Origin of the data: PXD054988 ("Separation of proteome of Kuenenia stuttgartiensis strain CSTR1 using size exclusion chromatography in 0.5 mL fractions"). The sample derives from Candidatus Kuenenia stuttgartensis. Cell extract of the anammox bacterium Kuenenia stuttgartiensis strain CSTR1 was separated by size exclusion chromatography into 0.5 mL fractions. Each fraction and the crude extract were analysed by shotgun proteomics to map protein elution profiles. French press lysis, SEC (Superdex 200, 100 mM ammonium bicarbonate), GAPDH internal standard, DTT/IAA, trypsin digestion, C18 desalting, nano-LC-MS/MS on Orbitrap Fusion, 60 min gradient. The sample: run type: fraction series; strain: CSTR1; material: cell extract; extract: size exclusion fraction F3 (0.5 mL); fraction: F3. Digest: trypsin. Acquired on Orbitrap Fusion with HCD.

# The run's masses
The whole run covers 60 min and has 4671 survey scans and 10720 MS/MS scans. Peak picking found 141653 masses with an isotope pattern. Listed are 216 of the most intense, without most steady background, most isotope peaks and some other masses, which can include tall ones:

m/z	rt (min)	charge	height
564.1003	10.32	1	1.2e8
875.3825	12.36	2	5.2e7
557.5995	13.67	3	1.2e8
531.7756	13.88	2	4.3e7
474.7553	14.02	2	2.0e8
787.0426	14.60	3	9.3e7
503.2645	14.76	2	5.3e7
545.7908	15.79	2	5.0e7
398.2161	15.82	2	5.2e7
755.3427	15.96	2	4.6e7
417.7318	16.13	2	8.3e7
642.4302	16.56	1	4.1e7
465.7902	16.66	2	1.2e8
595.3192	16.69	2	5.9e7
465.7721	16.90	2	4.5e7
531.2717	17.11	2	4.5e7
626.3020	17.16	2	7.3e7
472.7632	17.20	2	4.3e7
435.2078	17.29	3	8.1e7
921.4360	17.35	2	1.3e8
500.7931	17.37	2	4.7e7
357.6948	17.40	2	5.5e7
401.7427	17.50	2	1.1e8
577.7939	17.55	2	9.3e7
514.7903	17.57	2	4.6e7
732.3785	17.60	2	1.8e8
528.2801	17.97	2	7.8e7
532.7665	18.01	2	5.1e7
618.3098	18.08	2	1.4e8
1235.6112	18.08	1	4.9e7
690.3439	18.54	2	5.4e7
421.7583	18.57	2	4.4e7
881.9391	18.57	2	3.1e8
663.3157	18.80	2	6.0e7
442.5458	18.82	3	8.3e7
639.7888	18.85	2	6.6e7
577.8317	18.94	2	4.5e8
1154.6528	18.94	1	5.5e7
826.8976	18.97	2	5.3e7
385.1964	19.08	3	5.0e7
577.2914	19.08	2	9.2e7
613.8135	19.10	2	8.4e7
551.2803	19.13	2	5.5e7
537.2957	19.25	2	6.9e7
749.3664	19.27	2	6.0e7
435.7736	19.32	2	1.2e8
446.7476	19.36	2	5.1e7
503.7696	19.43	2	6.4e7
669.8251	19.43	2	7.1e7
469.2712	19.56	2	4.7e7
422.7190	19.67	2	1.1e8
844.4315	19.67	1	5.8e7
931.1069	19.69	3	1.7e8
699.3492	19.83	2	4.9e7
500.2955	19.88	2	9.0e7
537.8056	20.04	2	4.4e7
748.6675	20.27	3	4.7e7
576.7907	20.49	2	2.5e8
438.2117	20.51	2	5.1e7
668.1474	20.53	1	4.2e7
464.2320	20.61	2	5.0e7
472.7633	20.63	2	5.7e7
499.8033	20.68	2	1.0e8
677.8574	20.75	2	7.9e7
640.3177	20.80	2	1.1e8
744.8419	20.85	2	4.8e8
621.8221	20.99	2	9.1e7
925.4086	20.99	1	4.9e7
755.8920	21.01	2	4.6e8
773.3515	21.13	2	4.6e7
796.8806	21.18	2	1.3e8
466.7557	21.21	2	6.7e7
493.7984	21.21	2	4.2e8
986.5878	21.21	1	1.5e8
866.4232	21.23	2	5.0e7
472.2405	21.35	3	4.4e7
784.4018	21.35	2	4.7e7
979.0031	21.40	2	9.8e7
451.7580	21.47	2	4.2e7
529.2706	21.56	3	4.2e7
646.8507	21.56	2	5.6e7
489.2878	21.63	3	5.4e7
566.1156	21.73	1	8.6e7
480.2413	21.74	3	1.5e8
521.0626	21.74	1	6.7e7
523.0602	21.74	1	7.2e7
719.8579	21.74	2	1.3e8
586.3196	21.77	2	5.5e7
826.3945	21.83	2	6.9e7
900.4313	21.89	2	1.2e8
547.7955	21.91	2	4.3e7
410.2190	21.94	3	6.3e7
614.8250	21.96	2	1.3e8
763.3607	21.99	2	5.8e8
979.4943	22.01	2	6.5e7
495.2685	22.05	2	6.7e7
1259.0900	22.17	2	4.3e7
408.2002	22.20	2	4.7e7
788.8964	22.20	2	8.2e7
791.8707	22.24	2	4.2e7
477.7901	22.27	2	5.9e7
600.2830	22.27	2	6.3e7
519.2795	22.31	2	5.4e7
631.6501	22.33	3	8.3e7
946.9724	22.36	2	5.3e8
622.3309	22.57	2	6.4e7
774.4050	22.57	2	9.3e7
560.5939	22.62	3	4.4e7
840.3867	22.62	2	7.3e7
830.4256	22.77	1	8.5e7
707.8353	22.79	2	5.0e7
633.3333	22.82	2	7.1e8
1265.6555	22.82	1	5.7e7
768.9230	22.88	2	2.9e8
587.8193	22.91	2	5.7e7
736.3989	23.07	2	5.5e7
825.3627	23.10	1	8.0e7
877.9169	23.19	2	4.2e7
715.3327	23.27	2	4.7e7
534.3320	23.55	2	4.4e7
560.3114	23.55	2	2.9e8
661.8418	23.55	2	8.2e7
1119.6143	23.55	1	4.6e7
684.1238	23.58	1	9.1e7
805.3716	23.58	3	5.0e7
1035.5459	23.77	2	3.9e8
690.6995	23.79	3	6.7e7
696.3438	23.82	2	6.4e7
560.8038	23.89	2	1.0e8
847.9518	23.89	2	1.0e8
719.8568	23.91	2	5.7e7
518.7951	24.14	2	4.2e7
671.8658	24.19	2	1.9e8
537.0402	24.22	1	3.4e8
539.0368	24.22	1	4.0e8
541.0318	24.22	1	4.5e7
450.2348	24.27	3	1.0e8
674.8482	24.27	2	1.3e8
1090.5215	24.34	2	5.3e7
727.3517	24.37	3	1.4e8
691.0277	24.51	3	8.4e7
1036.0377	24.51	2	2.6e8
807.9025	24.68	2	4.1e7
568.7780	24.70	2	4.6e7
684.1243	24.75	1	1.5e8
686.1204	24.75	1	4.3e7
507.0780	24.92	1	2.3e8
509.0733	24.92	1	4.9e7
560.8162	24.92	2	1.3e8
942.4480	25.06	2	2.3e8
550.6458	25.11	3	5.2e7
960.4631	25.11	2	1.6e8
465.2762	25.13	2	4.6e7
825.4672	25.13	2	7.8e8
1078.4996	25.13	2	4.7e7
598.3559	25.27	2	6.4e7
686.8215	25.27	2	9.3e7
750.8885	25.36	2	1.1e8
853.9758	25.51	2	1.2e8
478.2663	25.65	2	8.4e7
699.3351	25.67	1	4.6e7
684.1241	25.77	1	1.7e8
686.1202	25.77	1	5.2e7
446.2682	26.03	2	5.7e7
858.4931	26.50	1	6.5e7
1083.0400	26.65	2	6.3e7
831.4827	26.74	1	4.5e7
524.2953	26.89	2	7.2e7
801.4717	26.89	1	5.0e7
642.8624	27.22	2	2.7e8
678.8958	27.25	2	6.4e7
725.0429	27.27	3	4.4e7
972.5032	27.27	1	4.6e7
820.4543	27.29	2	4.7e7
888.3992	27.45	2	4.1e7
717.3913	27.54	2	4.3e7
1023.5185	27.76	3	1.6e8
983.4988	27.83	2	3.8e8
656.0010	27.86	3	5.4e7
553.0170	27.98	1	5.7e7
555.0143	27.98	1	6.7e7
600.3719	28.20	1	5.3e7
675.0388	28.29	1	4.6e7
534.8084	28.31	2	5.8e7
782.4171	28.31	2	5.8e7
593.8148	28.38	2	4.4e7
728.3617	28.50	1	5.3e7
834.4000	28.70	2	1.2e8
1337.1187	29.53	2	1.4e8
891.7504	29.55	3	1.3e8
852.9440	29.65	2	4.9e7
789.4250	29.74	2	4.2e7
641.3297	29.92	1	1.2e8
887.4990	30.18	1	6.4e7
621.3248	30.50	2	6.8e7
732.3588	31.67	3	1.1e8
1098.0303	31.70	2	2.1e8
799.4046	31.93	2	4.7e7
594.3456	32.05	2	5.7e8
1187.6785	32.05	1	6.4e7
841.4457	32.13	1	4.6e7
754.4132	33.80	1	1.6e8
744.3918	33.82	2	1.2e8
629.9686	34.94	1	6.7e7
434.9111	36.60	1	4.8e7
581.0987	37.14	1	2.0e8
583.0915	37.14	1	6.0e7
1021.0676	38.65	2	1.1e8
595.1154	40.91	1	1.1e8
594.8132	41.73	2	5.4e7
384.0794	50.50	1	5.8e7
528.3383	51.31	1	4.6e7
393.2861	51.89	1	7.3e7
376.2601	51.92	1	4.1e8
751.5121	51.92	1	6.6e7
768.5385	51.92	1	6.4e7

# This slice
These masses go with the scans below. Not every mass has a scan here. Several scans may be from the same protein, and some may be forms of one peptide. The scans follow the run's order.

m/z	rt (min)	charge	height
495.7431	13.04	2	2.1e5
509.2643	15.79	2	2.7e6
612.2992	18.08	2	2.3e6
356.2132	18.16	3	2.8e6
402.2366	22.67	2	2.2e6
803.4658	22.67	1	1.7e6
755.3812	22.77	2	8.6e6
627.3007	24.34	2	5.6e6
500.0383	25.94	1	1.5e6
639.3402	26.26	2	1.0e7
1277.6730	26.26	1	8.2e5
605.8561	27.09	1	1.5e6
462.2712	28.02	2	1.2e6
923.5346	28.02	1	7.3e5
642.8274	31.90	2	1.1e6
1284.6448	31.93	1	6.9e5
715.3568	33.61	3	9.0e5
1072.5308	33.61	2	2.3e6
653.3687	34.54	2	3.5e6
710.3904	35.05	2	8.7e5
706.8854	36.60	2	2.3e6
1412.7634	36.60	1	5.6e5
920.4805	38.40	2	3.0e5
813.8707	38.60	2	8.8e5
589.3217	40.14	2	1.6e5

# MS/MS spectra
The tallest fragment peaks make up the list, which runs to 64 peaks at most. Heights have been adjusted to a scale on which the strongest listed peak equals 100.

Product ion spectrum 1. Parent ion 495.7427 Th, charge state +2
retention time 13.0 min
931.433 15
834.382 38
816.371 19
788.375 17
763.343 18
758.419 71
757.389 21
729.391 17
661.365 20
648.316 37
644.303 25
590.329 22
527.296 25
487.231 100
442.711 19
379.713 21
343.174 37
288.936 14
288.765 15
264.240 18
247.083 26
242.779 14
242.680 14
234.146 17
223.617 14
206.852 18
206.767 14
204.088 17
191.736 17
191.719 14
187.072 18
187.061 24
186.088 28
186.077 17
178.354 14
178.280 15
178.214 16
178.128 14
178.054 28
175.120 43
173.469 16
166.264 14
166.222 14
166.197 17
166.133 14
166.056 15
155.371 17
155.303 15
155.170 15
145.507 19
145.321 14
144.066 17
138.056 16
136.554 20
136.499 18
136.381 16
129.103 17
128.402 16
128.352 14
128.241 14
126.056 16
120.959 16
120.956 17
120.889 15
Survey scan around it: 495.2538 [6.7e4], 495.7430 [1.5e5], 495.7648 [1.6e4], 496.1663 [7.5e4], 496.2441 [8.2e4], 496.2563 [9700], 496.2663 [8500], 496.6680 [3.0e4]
What each peak is: 175.12 = y1, 648.32 = y5, 763.34 = y6, 834.38 = y7, 343.17 = b3, 527.30 = b5, 816.37 = b7, 788.38 = a7, 487.23 = precursor-NH3^2
Interpretation: RADAIC[Carbamidomethyl]ER
Assignment confidence: 0.99
Protein: Conserved hypopethical protein (KsCSTR_15790, Q1Q1P4, Kuenenia stuttgartiensis)

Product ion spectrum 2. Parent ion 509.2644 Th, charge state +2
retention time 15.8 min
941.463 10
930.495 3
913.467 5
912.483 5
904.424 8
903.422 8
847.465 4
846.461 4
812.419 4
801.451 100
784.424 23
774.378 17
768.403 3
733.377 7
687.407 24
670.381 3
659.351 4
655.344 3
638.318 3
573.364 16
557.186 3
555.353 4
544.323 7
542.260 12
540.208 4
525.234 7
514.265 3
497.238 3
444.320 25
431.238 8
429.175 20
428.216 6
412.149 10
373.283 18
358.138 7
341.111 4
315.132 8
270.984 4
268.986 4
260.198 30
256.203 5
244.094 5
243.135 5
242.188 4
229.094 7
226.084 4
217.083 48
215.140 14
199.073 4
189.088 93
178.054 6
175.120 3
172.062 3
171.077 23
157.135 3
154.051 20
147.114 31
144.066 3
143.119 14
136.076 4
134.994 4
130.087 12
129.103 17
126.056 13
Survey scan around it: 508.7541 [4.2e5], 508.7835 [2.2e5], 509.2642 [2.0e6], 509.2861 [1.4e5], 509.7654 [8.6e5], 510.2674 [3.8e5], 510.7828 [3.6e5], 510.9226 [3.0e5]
What each peak is: 147.11 = y1, 260.20 = y2, 373.28 = y3, 444.32 = y4, 573.36 = y5, 687.41 = y6, 801.45 = y7, 930.50 = y8, 217.08 = b2, 129.10 = y1-H2O, 130.09 = y1-NH3, 242.19 = y2-H2O, 555.35 = y5-H2O, 670.38 = y6-NH3, 784.42 = y7-NH3, 912.48 = y8-H2O, 913.47 = y8-NH3, 199.07 = b2-H2O, 557.19 = b5-NH3, 189.09 = a2, 226.08 = int(EN-H2O), 229.09 = int(NN), 244.09 = int(EN), 315.13 = int(NEA), 358.14 = int(ENN), 428.22 = int(NEAL), 429.18 = int(NNEA)
Interpretation: SENNEALLK
Assignment confidence: 0.99
Protein: Conserved hypopethical protein (KsCSTR_15790, Q1Q1P4, Kuenenia stuttgartiensis)

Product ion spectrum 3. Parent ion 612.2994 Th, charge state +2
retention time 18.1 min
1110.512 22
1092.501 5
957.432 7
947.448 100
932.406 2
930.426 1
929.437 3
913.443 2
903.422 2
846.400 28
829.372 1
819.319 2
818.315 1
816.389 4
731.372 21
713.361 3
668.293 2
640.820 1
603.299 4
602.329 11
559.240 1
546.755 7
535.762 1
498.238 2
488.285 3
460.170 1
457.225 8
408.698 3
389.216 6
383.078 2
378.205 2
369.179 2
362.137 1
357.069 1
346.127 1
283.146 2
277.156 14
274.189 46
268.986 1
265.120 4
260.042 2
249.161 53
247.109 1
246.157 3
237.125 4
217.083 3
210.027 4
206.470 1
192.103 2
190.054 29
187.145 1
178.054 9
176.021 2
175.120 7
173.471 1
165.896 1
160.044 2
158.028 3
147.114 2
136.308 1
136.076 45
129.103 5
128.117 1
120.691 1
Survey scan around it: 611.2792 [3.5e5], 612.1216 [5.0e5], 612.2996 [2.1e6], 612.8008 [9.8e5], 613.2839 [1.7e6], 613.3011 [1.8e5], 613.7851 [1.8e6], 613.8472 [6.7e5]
What each peak is: 175.12 = y1, 274.19 = y2, 389.22 = y3, 488.29 = y4, 602.33 = y5, 731.37 = y6, 846.40 = y7, 947.45 = y8, 1110.51 = y9, 277.16 = b2, 378.21 = b3, 713.36 = y6-H2O, 829.37 = y7-NH3, 929.44 = y8-H2O, 930.43 = y8-NH3, 1092.50 = y9-H2O, 546.76 = y9-H2O^2, 932.41 = b8-H2O, 249.16 = a2, 603.30 = precursor-H2O^2, 217.08 = int(TD), 237.13 = int(YT-CO), 247.11 = int(YT-H2O), 265.12 = int(YT), 346.13 = int(TDE), 460.17 = int(TDEN), 136.08 = Imm-Y
Interpretation: IYTDENVDVR
Assignment confidence: 0.99
Protein: DUF5615 domain-containing protein (KsCSTR_48910, A0A6G7GXE4, Kuenenia stuttgartiensis)

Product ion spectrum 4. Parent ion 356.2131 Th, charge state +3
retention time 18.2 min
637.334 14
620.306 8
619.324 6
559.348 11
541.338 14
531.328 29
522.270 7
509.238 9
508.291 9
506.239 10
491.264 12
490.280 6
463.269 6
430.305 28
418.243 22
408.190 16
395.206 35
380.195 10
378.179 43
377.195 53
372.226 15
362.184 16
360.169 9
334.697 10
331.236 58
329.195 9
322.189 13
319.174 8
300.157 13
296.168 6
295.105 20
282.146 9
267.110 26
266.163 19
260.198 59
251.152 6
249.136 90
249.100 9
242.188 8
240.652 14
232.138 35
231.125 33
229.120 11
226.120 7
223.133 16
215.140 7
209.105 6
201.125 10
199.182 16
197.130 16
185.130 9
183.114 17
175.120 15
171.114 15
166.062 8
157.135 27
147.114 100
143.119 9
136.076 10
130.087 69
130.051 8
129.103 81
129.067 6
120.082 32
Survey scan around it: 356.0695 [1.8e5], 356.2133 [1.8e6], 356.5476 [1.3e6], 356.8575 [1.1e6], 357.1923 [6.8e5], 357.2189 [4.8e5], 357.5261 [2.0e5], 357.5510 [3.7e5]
What each peak is: 147.11 = y1, 260.20 = y2, 331.24 = y3, 430.31 = y4, 559.35 = y5, 266.16 = b2, 395.21 = b3, 508.29 = b4, 637.33 = b5, 319.17 = b5^2, 129.10 = y1-H2O, 130.09 = y1-NH3, 242.19 = y2-H2O, 541.34 = y5-H2O, 249.14 = b2-NH3, 377.20 = b3-H2O, 378.18 = b3-NH3, 490.28 = b4-H2O, 491.26 = b4-NH3, 619.32 = b5-H2O, 620.31 = b5-NH3, 143.12 = int(VA-CO), 157.14 = int(AL-CO), 171.11 = int(VA), 185.13 = int(AL), 201.13 = int(EV-CO), 229.12 = int(EV), 249.10 = int(HE-H2O), 267.11 = int(HE), 282.15 = int(EVA-H2O), 300.16 = int(EVA), 362.18 = int(HEI-H2O), 380.20 = int(HEI), 509.24 = int(HEIE)
Interpretation: KHEIEVALK
Assignment confidence: 0.99
Protein: Conserved hypopethical protein (KsCSTR_15790, Q1Q1P4, Kuenenia stuttgartiensis)

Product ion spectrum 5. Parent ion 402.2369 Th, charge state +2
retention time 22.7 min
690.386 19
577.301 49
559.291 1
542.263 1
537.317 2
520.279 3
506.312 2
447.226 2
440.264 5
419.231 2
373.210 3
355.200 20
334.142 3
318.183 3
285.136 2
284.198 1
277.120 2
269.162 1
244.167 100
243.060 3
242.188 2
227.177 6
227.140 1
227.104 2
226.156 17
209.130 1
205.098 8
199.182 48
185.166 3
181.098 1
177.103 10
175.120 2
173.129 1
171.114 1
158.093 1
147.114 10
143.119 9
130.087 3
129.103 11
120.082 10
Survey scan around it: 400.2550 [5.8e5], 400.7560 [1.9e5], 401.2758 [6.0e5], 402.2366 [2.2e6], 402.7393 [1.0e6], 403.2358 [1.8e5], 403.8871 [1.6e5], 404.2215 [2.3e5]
What each peak is: 147.11 = y1, 244.17 = y2, 373.21 = y3, 520.28 = y4, 577.30 = y5, 690.39 = y6, 227.18 = b2, 284.20 = b3, 129.10 = y1-H2O, 130.09 = y1-NH3, 226.16 = y2-H2O, 227.14 = y2-NH3, 355.20 = y3-H2O, 559.29 = y5-H2O, 199.18 = a2, 143.12 = int(LG-CO), 171.11 = int(LG), 177.10 = int(GF-CO), 205.10 = int(GF), 227.10 = int(EP), 277.12 = int(FE), 318.18 = int(LGF), 334.14 = int(GFE), 447.23 = int(LGFE), 120.08 = Imm-F
Interpretation: LLGFEPK
Assignment confidence: 0.99
Protein: Conserved hypopethical protein (KsCSTR_15790, Q1Q1P4, Kuenenia stuttgartiensis)

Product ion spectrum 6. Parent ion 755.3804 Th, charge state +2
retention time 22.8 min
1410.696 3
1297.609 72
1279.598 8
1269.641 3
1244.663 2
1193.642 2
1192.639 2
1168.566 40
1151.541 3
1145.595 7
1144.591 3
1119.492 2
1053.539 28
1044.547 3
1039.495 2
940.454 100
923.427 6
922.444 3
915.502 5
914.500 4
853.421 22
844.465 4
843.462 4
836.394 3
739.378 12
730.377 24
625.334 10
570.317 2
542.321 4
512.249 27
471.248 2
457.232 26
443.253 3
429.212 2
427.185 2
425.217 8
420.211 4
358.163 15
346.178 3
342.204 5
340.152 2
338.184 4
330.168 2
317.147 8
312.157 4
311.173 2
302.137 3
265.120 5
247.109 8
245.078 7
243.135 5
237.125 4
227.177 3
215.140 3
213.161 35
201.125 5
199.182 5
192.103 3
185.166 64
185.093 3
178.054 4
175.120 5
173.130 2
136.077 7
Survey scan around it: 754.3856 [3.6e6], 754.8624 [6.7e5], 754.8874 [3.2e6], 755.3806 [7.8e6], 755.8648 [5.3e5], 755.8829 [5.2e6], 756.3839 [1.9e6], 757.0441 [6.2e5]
What each peak is: 175.12 = y1, 338.18 = y2, 425.22 = y3, 512.25 = y4, 625.33 = y5, 739.38 = y6, 853.42 = y7, 940.45 = y8, 1053.54 = y9, 1168.57 = y10, 1297.61 = y11, 1410.70 = y12, 213.16 = b2, 342.20 = b3, 457.23 = b4, 570.32 = b5, 836.39 = y7-NH3, 922.44 = y8-H2O, 923.43 = y8-NH3, 1151.54 = y10-NH3, 1279.60 = y11-H2O, 185.17 = a2, 542.32 = a5, 173.13 = int(IS-CO), 201.13 = int(IS), 215.14 = int(IE-CO), 243.14 = int(IE), 245.08 = int(ED), 340.15 = int(IED-H2O), 358.16 = int(IED), 429.21 = int(ISNN), 471.25 = int(IEDI), 136.08 = Imm-Y
Interpretation: VIEDISNNISSYR
Assignment confidence: 0.99
Protein: Conserved hypopethical protein (KsCSTR_15790, Q1Q1P4, Kuenenia stuttgartiensis)

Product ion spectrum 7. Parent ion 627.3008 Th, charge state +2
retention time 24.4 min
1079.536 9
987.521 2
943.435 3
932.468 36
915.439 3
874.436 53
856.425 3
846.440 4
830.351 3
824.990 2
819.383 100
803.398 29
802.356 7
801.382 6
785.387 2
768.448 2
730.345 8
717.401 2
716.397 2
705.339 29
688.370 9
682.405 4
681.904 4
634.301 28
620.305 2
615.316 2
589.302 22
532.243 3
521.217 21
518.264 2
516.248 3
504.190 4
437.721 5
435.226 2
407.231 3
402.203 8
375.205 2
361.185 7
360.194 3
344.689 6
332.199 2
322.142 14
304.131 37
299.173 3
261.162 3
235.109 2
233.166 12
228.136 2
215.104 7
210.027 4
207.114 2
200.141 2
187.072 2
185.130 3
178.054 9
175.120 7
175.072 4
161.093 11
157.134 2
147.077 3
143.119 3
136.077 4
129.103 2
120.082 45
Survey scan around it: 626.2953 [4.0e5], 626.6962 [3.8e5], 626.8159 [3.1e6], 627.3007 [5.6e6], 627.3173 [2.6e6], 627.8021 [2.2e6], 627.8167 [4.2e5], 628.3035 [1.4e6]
What each peak is: 175.12 = y1, 361.19 = y3, 521.22 = y4, 634.30 = y5, 705.34 = y6, 819.38 = y7, 932.47 = y8, 1079.54 = y9, 175.07 = b2, 322.14 = b3, 435.23 = b4, 620.31 = b6, 504.19 = y4-NH3, 802.36 = y7-NH3, 915.44 = y8-NH3, 304.13 = b3-H2O, 532.24 = b5-NH3, 147.08 = a2, 407.23 = a4, 157.13 = int(AL-CO), 185.13 = int(AL), 187.07 = int(GE), 200.14 = int(IN-CO), 207.11 = int(SF-CO), 228.14 = int(IN), 233.17 = int(FI-CO), 235.11 = int(SF), 261.16 = int(FI), 299.17 = int(INA), 375.21 = int(FIN), 120.08 = Imm-F
Interpretation: SSFINALC[Carbamidomethyl]GER
Assignment confidence: 0.99
Protein: Conserved hypopethical protein (KsCSTR_15790, Q1Q1P4, Kuenenia stuttgartiensis)

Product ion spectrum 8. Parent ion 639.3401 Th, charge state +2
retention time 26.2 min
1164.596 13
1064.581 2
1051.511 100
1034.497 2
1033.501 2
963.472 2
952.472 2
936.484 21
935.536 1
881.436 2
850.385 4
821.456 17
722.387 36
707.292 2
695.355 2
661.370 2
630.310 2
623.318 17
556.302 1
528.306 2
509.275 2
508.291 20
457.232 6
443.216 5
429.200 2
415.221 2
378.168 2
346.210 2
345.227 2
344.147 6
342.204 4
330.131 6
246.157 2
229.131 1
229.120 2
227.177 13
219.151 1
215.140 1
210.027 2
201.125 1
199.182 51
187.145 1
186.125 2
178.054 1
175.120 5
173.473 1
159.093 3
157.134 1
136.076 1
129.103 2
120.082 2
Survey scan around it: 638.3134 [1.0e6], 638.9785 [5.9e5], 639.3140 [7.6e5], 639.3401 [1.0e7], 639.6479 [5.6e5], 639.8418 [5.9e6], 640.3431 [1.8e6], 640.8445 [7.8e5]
What each peak is: 175.12 = y1, 246.16 = y2, 345.23 = y3, 508.29 = y4, 623.32 = y5, 722.39 = y6, 821.46 = y7, 936.48 = y8, 1051.51 = y9, 1164.60 = y10, 227.18 = b2, 342.20 = b3, 457.23 = b4, 556.30 = b5, 229.13 = y2-NH3, 1033.50 = y9-H2O, 199.18 = a2, 528.31 = a5, 201.13 = int(ID-CO), 229.12 = int(ID), 330.13 = int(DDV), 344.15 = int(IDD), 378.17 = int(VDY), 429.20 = int(DDVV), 443.22 = int(IDDV), 136.08 = Imm-Y, 1034.50 = y9-H2O iso1
Interpretation: IIDDVVDYVAR
Assignment confidence: 0.99
Protein: Conserved hypopethical protein (KsCSTR_15790, Q1Q1P4, Kuenenia stuttgartiensis)

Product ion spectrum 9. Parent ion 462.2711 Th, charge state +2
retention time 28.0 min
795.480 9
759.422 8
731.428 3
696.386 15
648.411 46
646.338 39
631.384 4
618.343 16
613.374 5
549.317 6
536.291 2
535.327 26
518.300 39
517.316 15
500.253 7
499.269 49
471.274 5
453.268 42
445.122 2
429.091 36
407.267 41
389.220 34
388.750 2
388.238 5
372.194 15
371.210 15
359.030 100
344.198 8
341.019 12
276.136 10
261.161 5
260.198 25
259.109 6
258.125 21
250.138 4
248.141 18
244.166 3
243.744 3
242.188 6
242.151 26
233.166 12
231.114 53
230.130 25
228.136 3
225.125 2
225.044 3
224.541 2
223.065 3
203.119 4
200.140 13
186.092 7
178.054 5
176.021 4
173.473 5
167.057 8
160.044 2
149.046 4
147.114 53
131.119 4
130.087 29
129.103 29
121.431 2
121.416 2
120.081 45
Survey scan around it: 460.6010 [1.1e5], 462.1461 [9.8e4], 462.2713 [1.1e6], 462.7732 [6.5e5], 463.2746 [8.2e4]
What each peak is: 147.11 = y1, 260.20 = y2, 407.27 = y3, 535.33 = y4, 648.41 = y5, 795.48 = y6, 276.14 = b2, 389.22 = b3, 129.10 = y1-H2O, 130.09 = y1-NH3, 242.19 = y2-H2O, 517.32 = y4-H2O, 518.30 = y4-NH3, 631.38 = y5-NH3, 258.13 = b2-H2O, 259.11 = b2-NH3, 371.21 = b3-H2O, 372.19 = b3-NH3, 499.27 = b4-H2O, 500.25 = b4-NH3, 646.34 = b5-H2O, 759.42 = b6-H2O, 248.14 = a2, 453.27 = precursor-H2O^2, 233.17 = int(FL-CO), 242.15 = int(LQ), 261.16 = int(FL), 536.29 = int(FLQF), 120.08 = Imm-F
Interpretation: QFLQFLK
Assignment confidence: 0.99
Protein: Conserved hypopethical protein (KsCSTR_15790, Q1Q1P4, Kuenenia stuttgartiensis)

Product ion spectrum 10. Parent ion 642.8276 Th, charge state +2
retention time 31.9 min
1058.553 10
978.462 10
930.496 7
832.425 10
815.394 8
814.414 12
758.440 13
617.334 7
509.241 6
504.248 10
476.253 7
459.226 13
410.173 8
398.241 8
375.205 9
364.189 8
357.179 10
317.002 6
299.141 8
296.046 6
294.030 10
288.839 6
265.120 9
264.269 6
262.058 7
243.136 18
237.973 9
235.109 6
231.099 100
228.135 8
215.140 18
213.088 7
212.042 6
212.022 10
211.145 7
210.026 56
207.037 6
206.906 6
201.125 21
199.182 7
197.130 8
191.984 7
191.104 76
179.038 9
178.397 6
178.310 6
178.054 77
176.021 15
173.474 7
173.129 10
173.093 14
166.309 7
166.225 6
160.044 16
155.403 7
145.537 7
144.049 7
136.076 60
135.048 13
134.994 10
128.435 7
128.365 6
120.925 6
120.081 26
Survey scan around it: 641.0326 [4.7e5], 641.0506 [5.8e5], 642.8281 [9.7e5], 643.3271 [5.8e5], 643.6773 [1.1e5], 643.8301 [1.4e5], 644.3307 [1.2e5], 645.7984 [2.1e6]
What each peak is: 191.10 = y2, 243.14 = b2, 357.18 = b3, 504.25 = b4, 617.33 = b5, 832.43 = b7, 173.09 = y2-H2O, 814.41 = b7-H2O, 815.39 = b7-NH3, 978.46 = b8-NH3, 215.14 = a2, 476.25 = a4, 364.19 = int(TYV), 375.21 = int(NFL), 120.08 = Imm-F, 136.08 = Imm-Y
Interpretation: LENFLNTYVTA
Assignment confidence: 0.99
Protein: Conserved hypopethical protein (KsCSTR_15790, Q1Q1P4, Kuenenia stuttgartiensis)

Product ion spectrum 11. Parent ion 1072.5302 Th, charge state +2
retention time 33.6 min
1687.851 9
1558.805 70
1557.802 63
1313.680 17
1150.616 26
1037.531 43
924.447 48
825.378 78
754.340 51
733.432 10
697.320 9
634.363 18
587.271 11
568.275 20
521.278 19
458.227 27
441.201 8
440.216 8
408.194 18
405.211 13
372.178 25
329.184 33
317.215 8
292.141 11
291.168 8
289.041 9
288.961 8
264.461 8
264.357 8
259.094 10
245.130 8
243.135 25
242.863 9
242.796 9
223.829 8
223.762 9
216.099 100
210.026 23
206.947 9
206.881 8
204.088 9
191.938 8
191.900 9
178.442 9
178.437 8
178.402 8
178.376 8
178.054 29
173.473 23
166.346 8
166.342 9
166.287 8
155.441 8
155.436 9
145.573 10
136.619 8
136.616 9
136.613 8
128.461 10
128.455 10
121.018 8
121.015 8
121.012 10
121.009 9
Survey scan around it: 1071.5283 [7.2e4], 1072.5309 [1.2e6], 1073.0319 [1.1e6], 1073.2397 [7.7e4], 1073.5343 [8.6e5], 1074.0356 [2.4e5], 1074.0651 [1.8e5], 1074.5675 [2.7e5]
What each peak is: 291.17 = y3, 405.21 = y4, 568.28 = y5, 697.32 = y6, 754.34 = y7, 825.38 = y8, 924.45 = y9, 1037.53 = y10, 1150.62 = y11, 1313.68 = y12, 1557.80 = y14, 216.10 = b2, 329.18 = b3, 458.23 = b4, 587.27 = b5, 440.22 = b4-H2O, 441.20 = b4-NH3, 243.14 = int(LE), 245.13 = int(PF), 259.09 = int(EE), 372.18 = int(LEE), 408.19 = int(PFY), 521.28 = int(PFYL), 634.36 = int(PFYLL), 733.43 = int(PFYLLV), 1558.81 = y14 iso1
Interpretation: SQLEEPFYLLVAGEYNSGK
Assignment confidence: 0.99
Protein: Conserved hypopethical protein (KsCSTR_15790, Q1Q1P4, Kuenenia stuttgartiensis)

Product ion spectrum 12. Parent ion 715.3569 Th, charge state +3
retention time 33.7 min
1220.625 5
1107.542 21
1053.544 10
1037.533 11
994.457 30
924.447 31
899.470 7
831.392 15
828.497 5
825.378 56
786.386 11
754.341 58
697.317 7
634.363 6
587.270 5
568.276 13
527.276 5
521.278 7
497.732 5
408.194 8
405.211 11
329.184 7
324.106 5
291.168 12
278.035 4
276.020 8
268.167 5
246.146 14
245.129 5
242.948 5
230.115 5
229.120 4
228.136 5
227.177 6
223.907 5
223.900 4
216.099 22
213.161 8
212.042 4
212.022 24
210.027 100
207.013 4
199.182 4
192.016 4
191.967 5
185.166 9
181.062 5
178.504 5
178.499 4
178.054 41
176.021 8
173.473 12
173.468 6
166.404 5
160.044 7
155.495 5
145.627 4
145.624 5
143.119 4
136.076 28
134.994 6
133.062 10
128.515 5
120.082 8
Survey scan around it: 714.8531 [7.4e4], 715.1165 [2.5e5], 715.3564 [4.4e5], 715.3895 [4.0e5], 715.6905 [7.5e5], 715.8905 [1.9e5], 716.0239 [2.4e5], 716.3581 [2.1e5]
The same neutral mass as scan 11, at another charge and at about the same time. The peaks in common include scan 11's y3, y4, y5, y6, y7, y8, y9 and y10.
What each peak is: 291.17 = y3, 405.21 = y4, 568.28 = y5, 697.32 = y6, 754.34 = y7, 825.38 = y8, 924.45 = y9, 1037.53 = y10, 216.10 = b2, 329.18 = b3, 587.27 = b5, 831.39 = b7, 994.46 = b8, 1107.54 = b9, 1220.63 = b10, 185.17 = int(LV-CO), 199.18 = int(LL-CO), 213.16 = int(LV), 227.18 = int(LL), 228.14 = int(VAG), 245.13 = int(PF), 408.19 = int(PFY), 521.28 = int(PFYL), 634.36 = int(PFYLL), 120.08 = Imm-F, 136.08 = Imm-Y
Interpretation: SQLEEPFYLLVAGEYNSGK
Assignment confidence: 0.99
Protein: Conserved hypopethical protein (KsCSTR_15790, Q1Q1P4, Kuenenia stuttgartiensis)

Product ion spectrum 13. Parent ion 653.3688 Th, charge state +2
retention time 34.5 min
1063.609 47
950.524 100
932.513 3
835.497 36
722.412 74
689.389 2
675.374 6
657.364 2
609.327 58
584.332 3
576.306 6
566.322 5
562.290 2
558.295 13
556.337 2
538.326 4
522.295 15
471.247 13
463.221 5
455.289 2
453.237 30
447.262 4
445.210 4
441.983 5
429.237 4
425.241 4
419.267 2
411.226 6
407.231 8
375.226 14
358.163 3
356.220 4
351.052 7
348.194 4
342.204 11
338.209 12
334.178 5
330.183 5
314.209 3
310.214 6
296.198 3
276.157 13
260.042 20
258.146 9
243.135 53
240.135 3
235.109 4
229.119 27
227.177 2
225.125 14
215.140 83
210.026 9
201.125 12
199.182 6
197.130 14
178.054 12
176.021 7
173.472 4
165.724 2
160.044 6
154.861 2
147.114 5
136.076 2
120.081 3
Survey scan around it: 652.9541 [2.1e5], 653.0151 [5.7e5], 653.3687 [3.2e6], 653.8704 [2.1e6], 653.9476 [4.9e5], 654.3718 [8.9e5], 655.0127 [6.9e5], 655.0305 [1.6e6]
What each peak is: 147.11 = y1, 276.16 = y2, 375.23 = y3, 522.30 = y4, 609.33 = y5, 722.41 = y6, 835.50 = y7, 950.52 = y8, 1063.61 = y9, 243.14 = b2, 356.22 = b3, 471.25 = b4, 584.33 = b5, 258.15 = y2-H2O, 932.51 = y8-H2O, 225.13 = b2-H2O, 338.21 = b3-H2O, 453.24 = b4-H2O, 566.32 = b5-H2O, 215.14 = a2, 556.34 = a5, 199.18 = int(LI-CO), 201.13 = int(IS), 227.18 = int(LI), 229.12 = int(ID), 235.11 = int(SF), 296.20 = int(IIS-H2O), 314.21 = int(IIS), 330.18 = int(ISF-H2O), 334.18 = int(SFV), 342.20 = int(LID), 348.19 = int(ISF), 429.24 = int(DIIS), 447.26 = int(ISFV), 455.29 = int(LIDI), 463.22 = int(SFVE), 120.08 = Imm-F
Interpretation: ELIDIISFVEK
Assignment confidence: 0.99
Protein: Conserved hypopethical protein (KsCSTR_15790, Q1Q1P4, Kuenenia stuttgartiensis)

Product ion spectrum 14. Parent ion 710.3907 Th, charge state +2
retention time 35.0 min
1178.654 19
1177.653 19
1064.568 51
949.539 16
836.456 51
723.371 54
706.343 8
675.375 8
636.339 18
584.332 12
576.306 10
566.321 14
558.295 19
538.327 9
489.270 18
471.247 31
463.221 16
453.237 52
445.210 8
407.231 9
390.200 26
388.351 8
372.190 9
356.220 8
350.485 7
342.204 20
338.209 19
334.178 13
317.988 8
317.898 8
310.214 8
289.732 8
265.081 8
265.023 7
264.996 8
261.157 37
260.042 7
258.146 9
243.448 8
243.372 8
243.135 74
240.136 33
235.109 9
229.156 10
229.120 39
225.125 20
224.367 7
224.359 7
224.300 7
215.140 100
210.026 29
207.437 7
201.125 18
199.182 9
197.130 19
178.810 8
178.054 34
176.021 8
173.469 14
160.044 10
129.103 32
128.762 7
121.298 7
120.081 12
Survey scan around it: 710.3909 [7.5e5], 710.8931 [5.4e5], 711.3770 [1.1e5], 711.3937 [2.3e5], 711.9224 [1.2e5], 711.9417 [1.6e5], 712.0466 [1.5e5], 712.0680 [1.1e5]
Compared with scan 13, the neutral mass is about 114.04 Da heavier. Shared peaks include scan 13's b2, b3, b4 and b5. Shifted by that mass: that scan's y1 to 261.16 (y2 here), y2 to 390.20 (y3 here), y3 to 489.27 (y4 here), y4 to 636.34 (y5 here), y5 to 723.37 (y6 here).
What each peak is: 261.16 = y2, 390.20 = y3, 489.27 = y4, 636.34 = y5, 723.37 = y6, 836.46 = y7, 949.54 = y8, 1064.57 = y9, 1177.65 = y10, 243.14 = b2, 356.22 = b3, 471.25 = b4, 584.33 = b5, 372.19 = y3-H2O, 706.34 = y6-NH3, 225.13 = b2-H2O, 338.21 = b3-H2O, 453.24 = b4-H2O, 566.32 = b5-H2O, 215.14 = a2, 201.13 = int(IS), 229.12 = int(ID), 235.11 = int(SF), 240.14 = int(EK-H2O), 258.15 = int(EK), 334.18 = int(SFV), 342.20 = int(LID), 463.22 = int(SFVE), 120.08 = Imm-F, 1178.65 = y10 iso1
Interpretation: ELIDIISFVEKN
Assignment confidence: 0.99
Protein: Conserved hypopethical protein (KsCSTR_15790, Q1Q1P4, Kuenenia stuttgartiensis)

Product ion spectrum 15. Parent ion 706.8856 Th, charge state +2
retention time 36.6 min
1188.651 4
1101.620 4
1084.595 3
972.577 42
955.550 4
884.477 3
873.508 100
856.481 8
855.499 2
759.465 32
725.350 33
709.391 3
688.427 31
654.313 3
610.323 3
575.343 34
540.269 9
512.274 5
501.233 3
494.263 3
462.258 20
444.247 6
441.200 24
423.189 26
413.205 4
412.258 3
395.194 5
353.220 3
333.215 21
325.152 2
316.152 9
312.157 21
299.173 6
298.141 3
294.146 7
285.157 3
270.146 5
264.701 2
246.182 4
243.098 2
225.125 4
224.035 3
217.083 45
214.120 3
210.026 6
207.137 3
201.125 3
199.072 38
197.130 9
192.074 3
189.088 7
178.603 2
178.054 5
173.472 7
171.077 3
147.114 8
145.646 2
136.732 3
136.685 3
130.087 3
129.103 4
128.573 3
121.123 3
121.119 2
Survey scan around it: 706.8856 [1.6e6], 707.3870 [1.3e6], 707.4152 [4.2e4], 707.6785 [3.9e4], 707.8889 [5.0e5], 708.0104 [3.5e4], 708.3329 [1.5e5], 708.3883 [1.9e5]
What each peak is: 147.11 = y1, 246.18 = y2, 333.22 = y3, 462.26 = y4, 575.34 = y5, 688.43 = y6, 759.47 = y7, 873.51 = y8, 972.58 = y9, 1101.62 = y10, 1188.65 = y11, 225.13 = b2, 312.16 = b3, 441.20 = b4, 540.27 = b5, 654.31 = b6, 725.35 = b7, 129.10 = y1-H2O, 130.09 = y1-NH3, 444.25 = y4-H2O, 855.50 = y8-H2O, 856.48 = y8-NH3, 955.55 = y9-NH3, 1084.60 = y10-NH3, 294.15 = b3-H2O, 423.19 = b4-H2O, 197.13 = a2, 413.21 = a4, 512.27 = a5, 189.09 = int(SE-CO), 199.07 = int(SE-H2O), 201.13 = int(IS), 214.12 = int(VN), 217.08 = int(SE), 285.16 = int(VNA), 298.14 = int(SEV-H2O), 299.17 = int(NAL), 316.15 = int(SEV), 412.26 = int(NALL)
Interpretation: [Gln->pyro-Glu]-QISEVNALLESVK
Assignment confidence: 0.99
Protein: Conserved hypopethical protein (KsCSTR_15790, Q1Q1P4, Kuenenia stuttgartiensis)

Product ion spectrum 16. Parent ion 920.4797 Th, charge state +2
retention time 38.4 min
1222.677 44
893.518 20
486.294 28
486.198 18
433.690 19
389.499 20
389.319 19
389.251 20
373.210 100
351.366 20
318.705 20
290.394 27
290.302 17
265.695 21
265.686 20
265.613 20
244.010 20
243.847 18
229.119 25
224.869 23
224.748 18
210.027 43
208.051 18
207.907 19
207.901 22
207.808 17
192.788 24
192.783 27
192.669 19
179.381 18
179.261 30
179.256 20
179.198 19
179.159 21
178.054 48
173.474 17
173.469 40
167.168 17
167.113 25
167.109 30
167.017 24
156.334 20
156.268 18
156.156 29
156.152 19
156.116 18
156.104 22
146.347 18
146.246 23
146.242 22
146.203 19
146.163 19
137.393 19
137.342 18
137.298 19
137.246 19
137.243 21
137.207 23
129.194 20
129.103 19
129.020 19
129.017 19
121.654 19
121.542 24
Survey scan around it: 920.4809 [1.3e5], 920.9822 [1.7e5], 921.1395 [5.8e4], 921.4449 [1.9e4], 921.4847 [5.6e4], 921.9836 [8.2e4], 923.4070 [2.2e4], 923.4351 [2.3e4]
What each peak is: 373.21 = y3, 486.29 = y4, 893.52 = y7, 1222.68 = y10, 229.12 = b2, 129.10 = y1-H2O
Interpretation: IDAGNFTDIFFLLPEK
Assignment confidence: 0.80
Protein: Similar to DNA polymerase III clamp loader small subunit (kustc0488, Q1PVI5, Kuenenia stuttgartiensis), if the peptide is right

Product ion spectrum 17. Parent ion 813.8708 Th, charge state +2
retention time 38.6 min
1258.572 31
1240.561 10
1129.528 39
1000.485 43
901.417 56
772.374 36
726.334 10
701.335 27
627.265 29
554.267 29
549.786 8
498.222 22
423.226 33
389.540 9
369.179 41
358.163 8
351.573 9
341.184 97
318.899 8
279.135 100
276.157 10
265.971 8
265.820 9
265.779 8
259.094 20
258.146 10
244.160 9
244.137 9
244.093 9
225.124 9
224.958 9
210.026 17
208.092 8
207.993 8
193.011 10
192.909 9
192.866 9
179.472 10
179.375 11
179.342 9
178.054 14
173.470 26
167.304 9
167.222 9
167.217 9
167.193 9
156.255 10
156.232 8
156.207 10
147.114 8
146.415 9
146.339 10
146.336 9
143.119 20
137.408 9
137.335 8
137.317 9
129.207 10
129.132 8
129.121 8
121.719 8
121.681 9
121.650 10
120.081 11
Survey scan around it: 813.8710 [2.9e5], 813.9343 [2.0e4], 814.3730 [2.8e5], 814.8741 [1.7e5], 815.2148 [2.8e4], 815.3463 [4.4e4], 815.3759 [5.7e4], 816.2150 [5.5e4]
What each peak is: 147.11 = y1, 276.16 = y2, 423.23 = y3, 554.27 = y4, 701.34 = y5, 772.37 = y6, 901.42 = y7, 1000.49 = y8, 1129.53 = y9, 1258.57 = y10, 369.18 = b4, 498.22 = b5, 627.27 = b6, 726.33 = b7, 258.15 = y2-H2O, 1240.56 = y10-H2O, 341.18 = a4, 259.09 = int(EE), 358.16 = int(EEV), 120.08 = Imm-F
Interpretation: [Gln->pyro-Glu]-QSGIEEVEAFMFEK
Assignment confidence: 0.99
Protein: Conserved hypopethical protein (KsCSTR_15790, Q1Q1P4, Kuenenia stuttgartiensis)

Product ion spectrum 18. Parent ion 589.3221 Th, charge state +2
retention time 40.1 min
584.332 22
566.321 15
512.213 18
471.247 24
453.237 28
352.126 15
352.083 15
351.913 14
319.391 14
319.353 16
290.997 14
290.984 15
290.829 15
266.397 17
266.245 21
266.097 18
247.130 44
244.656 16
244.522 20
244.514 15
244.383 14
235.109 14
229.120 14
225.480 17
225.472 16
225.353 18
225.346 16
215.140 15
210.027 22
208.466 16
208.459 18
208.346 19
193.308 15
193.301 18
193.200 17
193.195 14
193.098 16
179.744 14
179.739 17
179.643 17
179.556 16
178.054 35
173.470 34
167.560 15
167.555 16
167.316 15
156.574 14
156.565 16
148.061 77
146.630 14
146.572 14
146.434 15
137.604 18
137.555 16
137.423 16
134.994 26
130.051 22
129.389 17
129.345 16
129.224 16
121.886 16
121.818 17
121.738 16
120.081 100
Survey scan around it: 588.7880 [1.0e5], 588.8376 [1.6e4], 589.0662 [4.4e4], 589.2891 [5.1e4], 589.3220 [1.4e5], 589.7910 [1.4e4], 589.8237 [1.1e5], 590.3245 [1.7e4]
Against scan 13, the neutral mass is about 128.09 Da lighter. The peaks in common include that scan's b4 and b5. Moved by the same mass: scan 13's y2 to 148.06 (y1 here), y3 to 247.13 (y2 here).
What each peak is: 148.06 = y1, 247.13 = y2, 471.25 = b4, 584.33 = b5, 130.05 = y1-H2O, 229.12 = y2-H2O, 453.24 = b4-H2O, 566.32 = b5-H2O, 215.14 = a2, 120.08 = Imm-F
Interpretation: ELIDIISFVE
Assignment confidence: 0.65
Protein: Conserved hypopethical protein (KsCSTR_15790, Q1Q1P4, Kuenenia stuttgartiensis), if the peptide is right

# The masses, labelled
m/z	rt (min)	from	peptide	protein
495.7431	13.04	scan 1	RADAIC[Carbamidomethyl]ER	Conserved hypopethical protein (Q1Q1P4)
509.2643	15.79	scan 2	SENNEALLK	Conserved hypopethical protein (Q1Q1P4)
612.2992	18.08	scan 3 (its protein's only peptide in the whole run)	IYTDENVDVR	DUF5615 domain-containing protein (A0A6G7GXE4) (rests on one peptide)
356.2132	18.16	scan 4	KHEIEVALK	Conserved hypopethical protein (Q1Q1P4)
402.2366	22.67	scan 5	LLGFEPK	Conserved hypopethical protein (Q1Q1P4)
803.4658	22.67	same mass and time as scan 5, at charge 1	LLGFEPK	Conserved hypopethical protein (Q1Q1P4)
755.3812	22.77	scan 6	VIEDISNNISSYR	Conserved hypopethical protein (Q1Q1P4)
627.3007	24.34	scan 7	SSFINALC[Carbamidomethyl]GER	Conserved hypopethical protein (Q1Q1P4)
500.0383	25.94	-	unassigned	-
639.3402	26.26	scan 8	IIDDVVDYVAR	Conserved hypopethical protein (Q1Q1P4)
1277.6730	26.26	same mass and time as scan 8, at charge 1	IIDDVVDYVAR	Conserved hypopethical protein (Q1Q1P4)
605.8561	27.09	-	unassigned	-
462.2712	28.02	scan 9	QFLQFLK	Conserved hypopethical protein (Q1Q1P4)
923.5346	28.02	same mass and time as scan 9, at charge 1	QFLQFLK	Conserved hypopethical protein (Q1Q1P4)
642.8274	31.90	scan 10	LENFLNTYVTA	Conserved hypopethical protein (Q1Q1P4)
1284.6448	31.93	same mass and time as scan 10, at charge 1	LENFLNTYVTA	Conserved hypopethical protein (Q1Q1P4)
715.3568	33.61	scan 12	SQLEEPFYLLVAGEYNSGK	Conserved hypopethical protein (Q1Q1P4)
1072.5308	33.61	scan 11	SQLEEPFYLLVAGEYNSGK	Conserved hypopethical protein (Q1Q1P4)
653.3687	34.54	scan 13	ELIDIISFVEK	Conserved hypopethical protein (Q1Q1P4)
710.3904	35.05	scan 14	ELIDIISFVEKN	Conserved hypopethical protein (Q1Q1P4)
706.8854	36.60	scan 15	[Gln->pyro-Glu]-QISEVNALLESVK	Conserved hypopethical protein (Q1Q1P4)
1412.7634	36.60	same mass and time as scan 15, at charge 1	[Gln->pyro-Glu]-QISEVNALLESVK	Conserved hypopethical protein (Q1Q1P4)
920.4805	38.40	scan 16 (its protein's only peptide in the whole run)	IDAGNFTDIFFLLPEK (uncertain)	Similar to DNA polymerase III clamp loader small subunit (Q1PVI5), if the peptide is right (rests on one peptide)
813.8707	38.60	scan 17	[Gln->pyro-Glu]-QSGIEEVEAFMFEK	Conserved hypopethical protein (Q1Q1P4)
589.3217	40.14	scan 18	ELIDIISFVE (uncertain)	Conserved hypopethical protein (Q1Q1P4), if the peptide is right

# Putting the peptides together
- Scans 1, 2, 4, 5, 6, 7, 8, 9, 10, 11, 12, 13, 14, 15 and 17: 14 peptides of Conserved hypopethical protein (KsCSTR_15790, Q1Q1P4, Kuenenia stuttgartiensis). These scans cover residues 45-74, 163-169, 190-201, 205-211, 225-247, 326-336, 370-380, 419-427, 512-519, 535-547 and 560-572 of its 581 residues. Scan 18 may belong here too.